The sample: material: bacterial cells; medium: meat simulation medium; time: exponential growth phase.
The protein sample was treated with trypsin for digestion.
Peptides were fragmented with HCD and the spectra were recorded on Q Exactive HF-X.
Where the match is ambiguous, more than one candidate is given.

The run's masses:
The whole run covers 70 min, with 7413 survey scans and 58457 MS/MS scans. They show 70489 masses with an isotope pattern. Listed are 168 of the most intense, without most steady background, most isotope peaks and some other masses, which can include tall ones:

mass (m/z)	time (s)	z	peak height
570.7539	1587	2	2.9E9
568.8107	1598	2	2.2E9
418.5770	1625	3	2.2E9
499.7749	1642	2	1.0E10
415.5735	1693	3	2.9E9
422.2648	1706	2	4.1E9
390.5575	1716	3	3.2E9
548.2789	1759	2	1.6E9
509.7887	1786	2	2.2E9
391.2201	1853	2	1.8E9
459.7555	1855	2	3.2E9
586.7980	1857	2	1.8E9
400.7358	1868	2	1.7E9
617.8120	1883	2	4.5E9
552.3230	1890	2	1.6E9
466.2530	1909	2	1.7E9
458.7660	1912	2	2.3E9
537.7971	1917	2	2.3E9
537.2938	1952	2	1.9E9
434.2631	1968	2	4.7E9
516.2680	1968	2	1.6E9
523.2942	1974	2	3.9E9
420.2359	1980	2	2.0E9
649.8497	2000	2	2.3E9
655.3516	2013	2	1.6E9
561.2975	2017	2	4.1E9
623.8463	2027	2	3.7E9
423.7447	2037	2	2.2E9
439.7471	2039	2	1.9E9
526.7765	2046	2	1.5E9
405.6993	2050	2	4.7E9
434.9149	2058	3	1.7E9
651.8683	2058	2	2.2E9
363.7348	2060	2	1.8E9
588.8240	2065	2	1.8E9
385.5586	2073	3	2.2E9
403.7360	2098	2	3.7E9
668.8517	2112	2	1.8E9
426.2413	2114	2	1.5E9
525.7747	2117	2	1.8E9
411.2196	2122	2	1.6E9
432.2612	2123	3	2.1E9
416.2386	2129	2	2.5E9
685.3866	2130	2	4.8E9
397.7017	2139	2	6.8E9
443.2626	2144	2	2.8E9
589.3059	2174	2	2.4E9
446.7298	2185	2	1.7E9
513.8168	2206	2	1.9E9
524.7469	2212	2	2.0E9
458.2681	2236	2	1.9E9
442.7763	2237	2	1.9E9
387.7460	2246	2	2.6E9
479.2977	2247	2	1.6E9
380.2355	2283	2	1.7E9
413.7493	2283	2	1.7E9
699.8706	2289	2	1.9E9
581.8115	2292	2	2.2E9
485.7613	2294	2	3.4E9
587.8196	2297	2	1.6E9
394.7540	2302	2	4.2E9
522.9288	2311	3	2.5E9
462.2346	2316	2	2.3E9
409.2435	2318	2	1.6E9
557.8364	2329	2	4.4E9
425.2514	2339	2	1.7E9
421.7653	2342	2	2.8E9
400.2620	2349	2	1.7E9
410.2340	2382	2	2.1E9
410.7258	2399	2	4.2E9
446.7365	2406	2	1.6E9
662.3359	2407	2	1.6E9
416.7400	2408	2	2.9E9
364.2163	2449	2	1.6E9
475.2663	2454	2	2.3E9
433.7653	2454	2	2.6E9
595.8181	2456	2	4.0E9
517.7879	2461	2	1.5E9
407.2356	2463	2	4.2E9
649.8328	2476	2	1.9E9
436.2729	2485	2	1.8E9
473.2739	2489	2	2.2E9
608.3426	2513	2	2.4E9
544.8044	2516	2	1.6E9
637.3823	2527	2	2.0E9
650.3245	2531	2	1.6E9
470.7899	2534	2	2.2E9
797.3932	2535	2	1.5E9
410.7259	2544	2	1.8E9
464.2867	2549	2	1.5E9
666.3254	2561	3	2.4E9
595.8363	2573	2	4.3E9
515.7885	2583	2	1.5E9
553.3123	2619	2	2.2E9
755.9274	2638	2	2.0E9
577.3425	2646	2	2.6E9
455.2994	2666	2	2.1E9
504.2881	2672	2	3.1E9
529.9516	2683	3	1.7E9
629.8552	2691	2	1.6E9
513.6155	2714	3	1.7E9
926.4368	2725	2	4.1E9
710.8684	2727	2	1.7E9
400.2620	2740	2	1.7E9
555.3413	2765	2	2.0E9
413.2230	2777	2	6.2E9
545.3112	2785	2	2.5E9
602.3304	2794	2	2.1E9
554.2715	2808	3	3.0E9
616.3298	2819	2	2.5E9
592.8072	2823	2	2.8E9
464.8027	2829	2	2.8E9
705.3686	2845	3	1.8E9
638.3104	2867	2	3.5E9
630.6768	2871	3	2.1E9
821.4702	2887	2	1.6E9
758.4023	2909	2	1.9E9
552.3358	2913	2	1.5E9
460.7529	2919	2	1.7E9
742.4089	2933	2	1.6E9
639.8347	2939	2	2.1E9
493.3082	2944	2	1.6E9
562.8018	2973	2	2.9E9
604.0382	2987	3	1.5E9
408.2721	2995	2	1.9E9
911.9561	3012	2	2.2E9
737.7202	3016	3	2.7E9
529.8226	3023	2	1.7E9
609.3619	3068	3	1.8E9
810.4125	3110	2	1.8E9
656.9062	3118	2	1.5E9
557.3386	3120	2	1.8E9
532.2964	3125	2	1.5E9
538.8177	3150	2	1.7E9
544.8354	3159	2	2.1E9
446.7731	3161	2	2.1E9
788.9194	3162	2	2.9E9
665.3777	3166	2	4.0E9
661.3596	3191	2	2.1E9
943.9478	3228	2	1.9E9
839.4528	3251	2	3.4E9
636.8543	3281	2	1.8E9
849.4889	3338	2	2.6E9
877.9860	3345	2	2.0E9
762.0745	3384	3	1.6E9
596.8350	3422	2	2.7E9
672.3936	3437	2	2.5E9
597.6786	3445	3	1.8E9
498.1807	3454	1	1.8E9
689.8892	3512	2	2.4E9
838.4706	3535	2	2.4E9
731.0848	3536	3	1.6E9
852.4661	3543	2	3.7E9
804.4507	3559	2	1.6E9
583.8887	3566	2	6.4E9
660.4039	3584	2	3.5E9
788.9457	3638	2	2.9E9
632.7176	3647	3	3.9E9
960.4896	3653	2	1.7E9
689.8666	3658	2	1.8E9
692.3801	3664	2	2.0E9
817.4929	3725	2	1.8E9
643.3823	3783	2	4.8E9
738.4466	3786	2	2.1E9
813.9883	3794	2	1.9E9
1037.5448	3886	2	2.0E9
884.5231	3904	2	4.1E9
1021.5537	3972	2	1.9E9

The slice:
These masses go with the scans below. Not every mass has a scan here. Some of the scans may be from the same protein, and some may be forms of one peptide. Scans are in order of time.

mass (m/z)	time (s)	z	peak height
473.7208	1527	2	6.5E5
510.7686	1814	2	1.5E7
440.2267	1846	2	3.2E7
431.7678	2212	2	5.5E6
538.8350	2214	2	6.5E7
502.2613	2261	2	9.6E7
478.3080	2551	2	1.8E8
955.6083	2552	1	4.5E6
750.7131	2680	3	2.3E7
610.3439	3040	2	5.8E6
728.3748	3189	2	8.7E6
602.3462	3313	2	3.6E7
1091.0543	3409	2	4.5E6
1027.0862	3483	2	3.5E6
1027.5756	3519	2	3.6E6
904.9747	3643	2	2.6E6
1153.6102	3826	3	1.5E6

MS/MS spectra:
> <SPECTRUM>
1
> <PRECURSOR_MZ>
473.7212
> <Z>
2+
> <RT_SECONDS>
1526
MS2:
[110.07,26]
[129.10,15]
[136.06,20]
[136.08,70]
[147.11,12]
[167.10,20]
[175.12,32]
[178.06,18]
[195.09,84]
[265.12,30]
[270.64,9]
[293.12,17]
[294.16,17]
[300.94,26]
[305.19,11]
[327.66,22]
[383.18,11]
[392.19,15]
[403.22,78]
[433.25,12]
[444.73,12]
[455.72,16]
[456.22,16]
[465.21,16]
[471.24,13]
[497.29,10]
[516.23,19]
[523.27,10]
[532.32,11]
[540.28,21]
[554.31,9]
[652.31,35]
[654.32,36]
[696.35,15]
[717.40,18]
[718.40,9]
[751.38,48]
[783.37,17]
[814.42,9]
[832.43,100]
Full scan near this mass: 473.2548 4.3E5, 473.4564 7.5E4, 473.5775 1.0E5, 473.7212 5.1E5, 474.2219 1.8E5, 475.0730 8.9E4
Peak assignments: 175.12 is y1+, 403.22 is y3+, 540.28 is y4+, 270.64 is y4++, 654.32 is y5+, 327.66 is y5++, 783.37 is y6+, 392.19 is y6++, 293.12 is b2+, 383.18 is y6-H2O++, 265.12 is a2+, 465.21 is parent-NH3++, 110.07 is H immonium, 136.08 is Y immonium
Interpretation: YENHPMR, secure, 98%

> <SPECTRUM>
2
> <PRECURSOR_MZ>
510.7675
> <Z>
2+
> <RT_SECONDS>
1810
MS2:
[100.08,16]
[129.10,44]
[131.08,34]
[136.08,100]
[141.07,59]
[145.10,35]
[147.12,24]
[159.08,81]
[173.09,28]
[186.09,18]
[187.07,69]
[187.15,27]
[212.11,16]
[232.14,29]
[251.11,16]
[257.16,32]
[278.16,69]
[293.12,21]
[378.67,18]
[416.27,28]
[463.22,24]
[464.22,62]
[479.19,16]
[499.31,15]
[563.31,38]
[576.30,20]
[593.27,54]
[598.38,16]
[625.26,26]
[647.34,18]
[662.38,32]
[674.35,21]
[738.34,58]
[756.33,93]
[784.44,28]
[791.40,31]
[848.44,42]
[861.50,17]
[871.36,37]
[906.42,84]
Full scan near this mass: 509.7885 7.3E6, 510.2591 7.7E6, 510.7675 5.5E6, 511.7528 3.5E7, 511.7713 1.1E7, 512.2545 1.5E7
Peak assignments: 232.14 is y2+, 416.27 is y4+, 563.31 is y5+, 662.38 is y6+, 848.44 is y8+, 173.09 is b2+, 499.31 is y5-CH4SO+, 598.38 is y6-CH4SO+, 784.44 is y8-CH4SO+, 212.11 is b3-H2O+, 145.10 is a2+
Interpretation: ATGEVM(ox)AIGR, secure, 98%

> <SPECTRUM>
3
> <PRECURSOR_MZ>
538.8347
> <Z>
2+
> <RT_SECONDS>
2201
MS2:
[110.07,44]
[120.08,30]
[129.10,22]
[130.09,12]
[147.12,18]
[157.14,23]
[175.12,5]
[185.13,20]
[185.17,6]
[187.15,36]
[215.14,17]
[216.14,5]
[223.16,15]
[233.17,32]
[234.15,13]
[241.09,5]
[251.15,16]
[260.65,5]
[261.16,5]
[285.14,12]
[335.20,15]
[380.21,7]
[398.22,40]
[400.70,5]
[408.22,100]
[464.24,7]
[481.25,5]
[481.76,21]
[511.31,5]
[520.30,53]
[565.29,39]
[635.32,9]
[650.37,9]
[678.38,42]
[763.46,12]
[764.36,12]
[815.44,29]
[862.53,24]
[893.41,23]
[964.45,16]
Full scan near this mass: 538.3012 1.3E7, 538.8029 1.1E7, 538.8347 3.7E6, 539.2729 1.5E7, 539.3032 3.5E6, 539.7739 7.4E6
Peak assignments: 147.12 is y1+, 234.15 is y2+, 650.37 is y5+, 763.46 is y6+, 862.53 is y7+, 215.14 is b2+, 129.10 is y1-H2O+, 130.09 is y1-NH3+, 216.14 is y2-H2O+, 187.15 is a2+
Interpretation: TIVLYRPSK, secure, 98%
Probable second peptide in the scan: LFHITETSK (2+, m/z 538.30): 261.16 is b2+, 335.20 is y3+, 398.22 is b3+, 464.24 is y4+, 511.31 is b4+, 565.29 is y5+, 678.38 is y6+, 815.44 is y7+

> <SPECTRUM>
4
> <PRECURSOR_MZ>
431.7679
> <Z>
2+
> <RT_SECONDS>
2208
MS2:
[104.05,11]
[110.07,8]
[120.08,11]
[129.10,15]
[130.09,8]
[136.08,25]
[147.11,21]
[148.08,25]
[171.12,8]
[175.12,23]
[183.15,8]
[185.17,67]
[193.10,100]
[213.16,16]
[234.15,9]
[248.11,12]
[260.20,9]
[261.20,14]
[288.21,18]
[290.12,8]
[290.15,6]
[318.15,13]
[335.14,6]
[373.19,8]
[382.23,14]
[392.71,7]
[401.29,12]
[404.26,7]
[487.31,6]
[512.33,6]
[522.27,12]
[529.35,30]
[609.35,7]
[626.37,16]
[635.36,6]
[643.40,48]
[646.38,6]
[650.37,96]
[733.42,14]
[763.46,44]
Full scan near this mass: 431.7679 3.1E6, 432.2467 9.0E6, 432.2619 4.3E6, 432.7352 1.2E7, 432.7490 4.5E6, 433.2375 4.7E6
Relative to scan 3, the neutral mass is about 214.13 Da lighter. The two peak together, so the shorter may have broken off the longer in the ion source. The peaks in common include that scan's y1+, y2+, y5+ and y6+.
Peak assignments: 147.11 is y1+, 234.15 is y2+, 487.31 is y4+, 650.37 is y5+, 763.46 is y6+, 382.23 is y6++, 213.16 is b2+, 129.10 is y1-H2O+, 130.09 is y1-NH3+, 185.17 is a2+, 136.08 is Y immonium
Interpretation: VLYRPSK, secure, 98%

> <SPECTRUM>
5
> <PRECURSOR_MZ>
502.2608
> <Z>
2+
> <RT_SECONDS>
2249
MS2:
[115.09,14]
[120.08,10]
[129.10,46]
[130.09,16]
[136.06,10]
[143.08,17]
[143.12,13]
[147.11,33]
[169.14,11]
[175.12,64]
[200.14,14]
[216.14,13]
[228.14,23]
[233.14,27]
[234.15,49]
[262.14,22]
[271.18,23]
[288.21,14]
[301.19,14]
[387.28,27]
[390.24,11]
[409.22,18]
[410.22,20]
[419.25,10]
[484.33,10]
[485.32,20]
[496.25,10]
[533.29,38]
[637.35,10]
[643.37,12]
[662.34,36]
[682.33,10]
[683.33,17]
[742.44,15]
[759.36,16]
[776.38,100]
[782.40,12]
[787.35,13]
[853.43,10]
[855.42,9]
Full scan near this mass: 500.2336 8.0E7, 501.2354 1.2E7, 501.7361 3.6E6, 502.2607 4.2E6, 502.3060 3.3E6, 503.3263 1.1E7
Peak assignments: 175.12 is y1+, 288.21 is y2+, 419.25 is y3+, 533.29 is y4+, 662.34 is y5+, 776.38 is y6+, 228.14 is b3+, 271.18 is y2-NH3+, 759.36 is y6-NH3+, 200.14 is a3+
Interpretation: GGINENMIR, secure, 99%

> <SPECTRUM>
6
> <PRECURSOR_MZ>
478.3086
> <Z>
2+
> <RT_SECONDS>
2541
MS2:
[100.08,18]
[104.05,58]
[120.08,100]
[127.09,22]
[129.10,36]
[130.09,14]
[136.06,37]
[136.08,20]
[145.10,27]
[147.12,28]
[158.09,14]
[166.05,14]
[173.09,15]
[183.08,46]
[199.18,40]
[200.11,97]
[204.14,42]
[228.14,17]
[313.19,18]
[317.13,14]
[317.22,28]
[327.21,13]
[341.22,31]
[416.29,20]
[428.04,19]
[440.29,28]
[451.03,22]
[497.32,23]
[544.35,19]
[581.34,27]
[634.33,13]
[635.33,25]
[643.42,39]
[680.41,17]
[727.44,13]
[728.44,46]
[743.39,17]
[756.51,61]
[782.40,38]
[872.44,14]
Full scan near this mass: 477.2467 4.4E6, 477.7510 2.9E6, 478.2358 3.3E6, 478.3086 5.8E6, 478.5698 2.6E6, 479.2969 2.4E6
Peak assignments: 147.12 is y1+, 204.14 is y2+, 317.22 is y3+, 416.29 is y4+, 544.35 is y5+, 643.42 is y6+, 756.51 is y7+, 200.11 is b2+, 313.19 is b3+, 129.10 is y1-H2O+, 130.09 is y1-NH3+, 183.08 is b2-NH3+, 327.21 is int(VQV), 341.22 is int(QLV), 440.29 is int(LVQV)
Interpretation: AQLVQVIGK, secure, 99%

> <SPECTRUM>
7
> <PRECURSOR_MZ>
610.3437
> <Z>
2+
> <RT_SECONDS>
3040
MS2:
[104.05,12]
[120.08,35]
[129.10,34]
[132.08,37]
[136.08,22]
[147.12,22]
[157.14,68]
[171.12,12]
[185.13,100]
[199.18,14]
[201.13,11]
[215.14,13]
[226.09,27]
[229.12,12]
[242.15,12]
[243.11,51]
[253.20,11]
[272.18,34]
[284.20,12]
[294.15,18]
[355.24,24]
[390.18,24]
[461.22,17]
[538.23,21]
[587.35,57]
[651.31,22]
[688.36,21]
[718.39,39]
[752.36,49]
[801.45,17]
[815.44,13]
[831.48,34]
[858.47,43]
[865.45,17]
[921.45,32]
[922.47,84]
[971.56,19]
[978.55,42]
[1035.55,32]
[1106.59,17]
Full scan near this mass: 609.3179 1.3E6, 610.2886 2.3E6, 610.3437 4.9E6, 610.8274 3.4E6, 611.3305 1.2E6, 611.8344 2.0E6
Peak assignments: 147.12 is y1+, 294.15 is y2+, 538.23 is y4+, 651.31 is y5+, 752.36 is y6+, 865.45 is y7+, 922.47 is y8+, 1035.55 is y9+, 1106.59 is y10+, 185.13 is b2+, 355.24 is b4+, 129.10 is y1-H2O+, 688.36 is y6-CH4SO+, 801.45 is y7-CH4SO+, 858.47 is y8-CH4SO+, 971.56 is y9-CH4SO+, 157.14 is a2+, 171.12 is int(IG), 201.13 is int(LD-CO), 215.14 is int(LT), 229.12 is int(LD), 242.15 is int(AIG), 284.20 is int(IGL), 104.05 is M immonium
Interpretation: IAIGLTLDEM(ox)K, secure, 99%
Probable second peptide in the scan: NQFIMPEITK (2+, m/z 610.83): 243.11 is b2+, 390.18 is b3+, 587.35 is y5+, 718.39 is y6+, 831.48 is y7+, 978.55 is y8+

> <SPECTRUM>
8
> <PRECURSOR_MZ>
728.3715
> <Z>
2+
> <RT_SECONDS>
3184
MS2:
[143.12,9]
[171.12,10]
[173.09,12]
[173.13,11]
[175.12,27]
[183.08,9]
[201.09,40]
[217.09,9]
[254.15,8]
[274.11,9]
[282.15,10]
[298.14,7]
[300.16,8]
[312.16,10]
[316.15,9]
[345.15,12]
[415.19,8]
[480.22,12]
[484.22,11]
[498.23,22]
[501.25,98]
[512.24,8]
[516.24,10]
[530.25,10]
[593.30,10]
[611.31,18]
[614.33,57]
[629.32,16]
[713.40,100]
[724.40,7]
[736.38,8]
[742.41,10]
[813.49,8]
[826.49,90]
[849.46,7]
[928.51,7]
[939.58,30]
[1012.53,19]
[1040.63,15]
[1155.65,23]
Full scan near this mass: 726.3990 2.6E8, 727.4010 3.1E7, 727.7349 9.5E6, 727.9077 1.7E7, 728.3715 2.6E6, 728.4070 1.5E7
Peak assignments: 175.12 is y1+, 736.38 is y6+, 849.46 is y7+, 1012.53 is y8+, 274.11 is b3+, 345.15 is b4+
Interpretation: SADAVYLTVMETR, probable, 90%
Probable second peptide in the scan: EAVDTLIVIPNDR (2+, m/z 727.91): 201.09 is b2+, 300.16 is b3+, 415.19 is b4+, 501.25 is y4+, 516.24 is b5+, 614.33 is y5+, 629.32 is b6+, 713.40 is y6+, 742.41 is b7+, 826.49 is y7+, 939.58 is y8+, 1040.63 is y9+, 1155.65 is y10+

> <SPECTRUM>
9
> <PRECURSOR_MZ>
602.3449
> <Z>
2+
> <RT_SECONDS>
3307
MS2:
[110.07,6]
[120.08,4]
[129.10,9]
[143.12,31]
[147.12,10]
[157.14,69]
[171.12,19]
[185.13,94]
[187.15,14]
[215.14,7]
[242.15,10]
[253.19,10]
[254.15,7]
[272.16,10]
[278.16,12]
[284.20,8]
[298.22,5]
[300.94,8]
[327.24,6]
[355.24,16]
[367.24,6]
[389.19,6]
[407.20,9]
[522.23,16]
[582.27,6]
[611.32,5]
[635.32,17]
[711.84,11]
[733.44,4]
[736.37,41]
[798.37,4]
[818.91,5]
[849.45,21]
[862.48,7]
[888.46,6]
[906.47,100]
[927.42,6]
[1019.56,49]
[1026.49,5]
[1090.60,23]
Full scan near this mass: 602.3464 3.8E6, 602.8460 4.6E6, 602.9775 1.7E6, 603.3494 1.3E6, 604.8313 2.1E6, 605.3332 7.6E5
Compared with scan 7, this peptide measures about 16.00 Da lighter. Shared peaks include that scan's b2+, b4+ and y1+. Moved by the same mass: that scan's y2+ to 278.16, y4+ to 522.23, y5+ to 635.32, y6+ to 736.37, y7+ to 849.45.
Peak assignments: 147.12 is y1+, 278.16 is y2+, 407.20 is y3+, 522.23 is y4+, 635.32 is y5+, 736.37 is y6+, 849.45 is y7+, 906.47 is y8+, 1019.56 is y9+, 1090.60 is y10+, 185.13 is b2+, 298.22 is b3+, 355.24 is b4+, 129.10 is y1-H2O+, 389.19 is y3-H2O+, 888.46 is y8-H2O+, 157.14 is a2+, 327.24 is a4+, 143.12 is int(IG-CO), 171.12 is int(IG), 187.15 is int(LT-CO), 215.14 is int(LT), 242.15 is int(AIG), 254.15 is int(GLT-H2O), 272.16 is int(GLT), 284.20 is int(IGL)
Interpretation: IAIGLTLDEMK, secure, 99%

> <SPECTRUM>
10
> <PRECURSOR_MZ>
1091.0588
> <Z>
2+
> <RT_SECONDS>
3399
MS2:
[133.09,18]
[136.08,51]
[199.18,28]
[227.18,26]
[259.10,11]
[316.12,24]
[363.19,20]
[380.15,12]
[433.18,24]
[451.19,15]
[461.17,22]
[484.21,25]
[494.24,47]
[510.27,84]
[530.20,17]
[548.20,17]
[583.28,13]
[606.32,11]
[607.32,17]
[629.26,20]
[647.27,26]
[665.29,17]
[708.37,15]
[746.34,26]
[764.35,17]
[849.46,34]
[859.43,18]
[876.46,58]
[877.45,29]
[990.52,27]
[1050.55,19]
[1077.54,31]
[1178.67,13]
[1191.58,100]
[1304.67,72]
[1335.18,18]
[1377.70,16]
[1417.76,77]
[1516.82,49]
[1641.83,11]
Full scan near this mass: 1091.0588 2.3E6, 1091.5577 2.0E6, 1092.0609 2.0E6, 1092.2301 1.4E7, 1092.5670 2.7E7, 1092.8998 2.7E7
Peak assignments: 363.19 is y3+, 494.24 is y4+, 607.32 is y5+, 708.37 is y6+, 876.46 is y8+, 1077.54 is y10+, 1304.67 is y12+, 1417.76 is y13+, 1516.82 is y14+, 259.10 is b2+, 316.12 is b3+, 665.29 is b6+, 764.35 is b7+, 877.45 is b8+, 990.52 is b9+, 461.17 is b4-H2O+, 548.20 is b5-H2O+, 647.27 is b6-H2O+, 746.34 is b7-H2O+, 859.43 is b8-H2O+, 199.18 is int(LI-CO), 227.18 is int(LI), 136.08 is Y immonium
Interpretation: EEGYSVVLINSNPATIMTDK, secure, 99%

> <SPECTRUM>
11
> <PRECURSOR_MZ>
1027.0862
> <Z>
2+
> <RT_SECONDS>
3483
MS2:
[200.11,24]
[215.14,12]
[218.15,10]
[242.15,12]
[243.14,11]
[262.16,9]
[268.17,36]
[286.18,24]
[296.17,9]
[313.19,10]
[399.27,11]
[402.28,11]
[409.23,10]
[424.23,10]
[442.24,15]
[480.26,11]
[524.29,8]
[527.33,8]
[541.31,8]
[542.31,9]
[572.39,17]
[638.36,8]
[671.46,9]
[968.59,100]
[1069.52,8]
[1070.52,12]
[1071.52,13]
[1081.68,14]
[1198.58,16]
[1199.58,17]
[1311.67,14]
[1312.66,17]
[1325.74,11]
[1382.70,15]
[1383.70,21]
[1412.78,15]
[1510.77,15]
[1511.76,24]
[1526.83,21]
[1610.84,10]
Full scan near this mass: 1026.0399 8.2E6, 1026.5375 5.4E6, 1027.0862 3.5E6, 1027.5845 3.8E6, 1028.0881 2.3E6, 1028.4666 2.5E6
Peak assignments: 218.15 is y2+, 402.28 is y4+, 572.39 is y6+, 671.46 is y7+, 968.59 is y10+, 1081.68 is y11+, 1325.74 is y13+, 1412.78 is y14+, 1526.83 is y15+, 286.18 is b3+, 399.27 is b4+, 527.33 is b5+, 1382.70 is b13+, 268.17 is b3-H2O+, 242.15 is int(LQ), 1383.70 is b13+ isotope
Interpretation: VSVLQNSDEIPAEVGLAIAK, probable, 90%
Probable second peptide in the scan: EIAQVQALQTDELMAFSR (2+, m/z 1025.54): 243.14 is b2+, 262.16 is y2+, 409.23 is y3+, 442.24 is b4+, 480.26 is y4+, 541.31 is b5+, 1069.52 is y9+

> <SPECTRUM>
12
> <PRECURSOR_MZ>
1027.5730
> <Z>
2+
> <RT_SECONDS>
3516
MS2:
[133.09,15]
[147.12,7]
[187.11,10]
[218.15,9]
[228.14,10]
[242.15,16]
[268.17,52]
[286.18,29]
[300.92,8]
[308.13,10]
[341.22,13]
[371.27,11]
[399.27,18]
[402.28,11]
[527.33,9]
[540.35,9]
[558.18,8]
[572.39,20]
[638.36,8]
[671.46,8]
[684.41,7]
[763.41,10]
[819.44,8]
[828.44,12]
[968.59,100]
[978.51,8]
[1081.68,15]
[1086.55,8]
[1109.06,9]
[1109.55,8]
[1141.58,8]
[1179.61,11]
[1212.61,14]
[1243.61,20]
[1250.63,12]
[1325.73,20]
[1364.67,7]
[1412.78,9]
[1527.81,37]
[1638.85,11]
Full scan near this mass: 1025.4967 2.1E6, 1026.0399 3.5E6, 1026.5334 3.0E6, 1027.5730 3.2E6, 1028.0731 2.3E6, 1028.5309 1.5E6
Compared with scan 11, the neutral mass is about 0.97 Da heavier. The peaks in common include that scan's b5+, y2+, y4+, y6+, y7+, y10+, y11+ and y14+. Moved by the same mass: scan 11's y15+ to 1527.81.
Peak assignments: 147.12 is y1+, 218.15 is y2+, 402.28 is y4+, 572.39 is y6+, 671.46 is y7+, 968.59 is y10+, 1081.68 is y11+, 1412.78 is y14+, 1527.81 is y15+, 828.44 is y16++, 187.11 is b2+, 286.18 is b3+, 399.27 is b4+, 527.33 is b5+, 1086.55 is b10+, 1638.85 is y16-NH3+, 819.44 is y16-H2O++, 268.17 is b3-H2O+, 371.27 is a4+, 242.15 is int(LQ), 341.22 is int(VLQ)
Interpretation: VSVLQN(deam)SDEIPAEVGLAIAK, secure, 99%

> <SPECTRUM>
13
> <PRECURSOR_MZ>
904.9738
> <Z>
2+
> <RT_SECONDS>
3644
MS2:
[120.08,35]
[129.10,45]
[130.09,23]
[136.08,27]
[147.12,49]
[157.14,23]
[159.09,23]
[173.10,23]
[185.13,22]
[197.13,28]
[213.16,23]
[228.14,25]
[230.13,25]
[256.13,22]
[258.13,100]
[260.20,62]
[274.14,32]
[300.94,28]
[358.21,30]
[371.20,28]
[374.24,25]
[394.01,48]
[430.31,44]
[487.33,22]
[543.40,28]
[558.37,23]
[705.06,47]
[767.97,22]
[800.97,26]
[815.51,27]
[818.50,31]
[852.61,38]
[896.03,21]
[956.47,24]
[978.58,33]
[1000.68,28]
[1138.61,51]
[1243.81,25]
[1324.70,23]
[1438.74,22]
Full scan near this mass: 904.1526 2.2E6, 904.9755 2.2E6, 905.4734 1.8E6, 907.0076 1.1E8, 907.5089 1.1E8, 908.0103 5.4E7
Peak assignments: 147.12 is y1+, 374.24 is y3+, 487.33 is y4+, 558.37 is y5+, 815.51 is y8+, 978.58 is y9+, 1138.61 is y10+, 1324.70 is y11+, 1438.74 is y12+, 258.13 is b2+, 129.10 is y1-H2O+, 130.09 is y1-NH3+, 230.13 is a2+, 136.08 is Y immonium, 159.09 is W immonium
Interpretation: AWLNWC(cam)YSGIALVQK, secure, 99%

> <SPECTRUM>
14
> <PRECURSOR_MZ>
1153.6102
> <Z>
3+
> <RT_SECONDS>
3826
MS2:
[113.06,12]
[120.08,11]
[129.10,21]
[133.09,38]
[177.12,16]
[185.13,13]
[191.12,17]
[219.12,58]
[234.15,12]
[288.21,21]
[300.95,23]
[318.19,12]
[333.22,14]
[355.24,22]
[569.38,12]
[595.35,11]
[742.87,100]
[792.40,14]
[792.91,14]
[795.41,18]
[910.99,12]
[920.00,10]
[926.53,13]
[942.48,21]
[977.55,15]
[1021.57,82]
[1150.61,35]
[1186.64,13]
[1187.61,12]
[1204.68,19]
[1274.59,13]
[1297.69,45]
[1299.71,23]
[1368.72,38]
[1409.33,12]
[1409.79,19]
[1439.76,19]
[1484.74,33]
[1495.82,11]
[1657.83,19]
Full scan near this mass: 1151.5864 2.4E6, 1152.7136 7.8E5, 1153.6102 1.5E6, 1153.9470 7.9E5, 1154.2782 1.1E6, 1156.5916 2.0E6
Peak assignments: 234.15 is y2+, 333.22 is y3+, 595.35 is y5+, 1021.57 is y9+, 1150.61 is y10+, 1297.69 is y11+, 1368.72 is y12+, 1439.76 is y13+, 185.13 is b2+, 355.24 is b4+, 569.38 is b6+, 926.53 is b9+, 1299.71 is b12+, 1495.82 is b14+, 129.10 is y1-H2O+, 792.91 is y14-H2O++, 920.00 is b18-NH3++, 191.12 is int(AF-CO), 219.12 is int(AF), 120.08 is F immonium
Interpretation: IAIGLTLDEMKNPVTGTTYAAFEPTLDYVVSK picked at isotope +1, favoured, 80% / IAIGLTLDEMKN(deam)PVTGTTYAAFEPTLDYVVSK, outside chance, 5%

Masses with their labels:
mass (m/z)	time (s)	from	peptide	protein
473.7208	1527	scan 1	YENHPMR	ABC transporter (A0A1D2JTI7)
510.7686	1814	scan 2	ATGEVM(ox)AIGR	carB
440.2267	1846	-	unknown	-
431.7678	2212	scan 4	VLYRPSK	yqeI
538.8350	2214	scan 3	TIVLYRPSK	yqeI
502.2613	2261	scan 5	GGINENMIR	yqeI
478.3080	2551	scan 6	AQLVQVIGK	yqeI
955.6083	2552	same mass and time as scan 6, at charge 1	AQLVQVIGK	yqeI
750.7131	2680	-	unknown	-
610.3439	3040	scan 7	IAIGLTLDEM(ox)K	carB
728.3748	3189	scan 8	SADAVYLTVMETR	ABC transporter (A0A1D2JTI7)
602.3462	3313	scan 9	IAIGLTLDEMK	carB
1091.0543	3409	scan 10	EEGYSVVLINSNPATIMTDK	carB
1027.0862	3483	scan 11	VSVLQNSDEIPAEVGLAIAK	yqeI
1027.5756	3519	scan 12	VSVLQN(deam)SDEIPAEVGLAIAK	yqeI
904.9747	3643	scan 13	AWLNWC(cam)YSGIALVQK	ABC transporter (A0A1D2JTI7)
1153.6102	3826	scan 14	IAIGLTLDEMKNPVTGTTYAAFEPTLDYVVSK picked at isotope +1 (uncertain)	carB

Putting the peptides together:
- Scans 1, 8 and 13: 3 peptides of ABC transporter (CNY62_03295, A0A1D2JTI7). These scans cover residues 80-92, 248-262 and 325-331 of its 403 residues.
- Scans 2, 7, 9, 10 and 14: 4 peptides of Carbamoyl phosphate synthase large chain (carB, A0A1D2LXX8). These scans cover residues 39-58, 325-356 and 378-387 of its 1058 residues.
- Scans 3, 4, 5, 6, 11 and 12: 5 peptides of 50S RNA-binding protein (yqeI, A0A1D2LFP2). These scans cover residues 26-34, 48-67 and 71-88 of its 97 residues.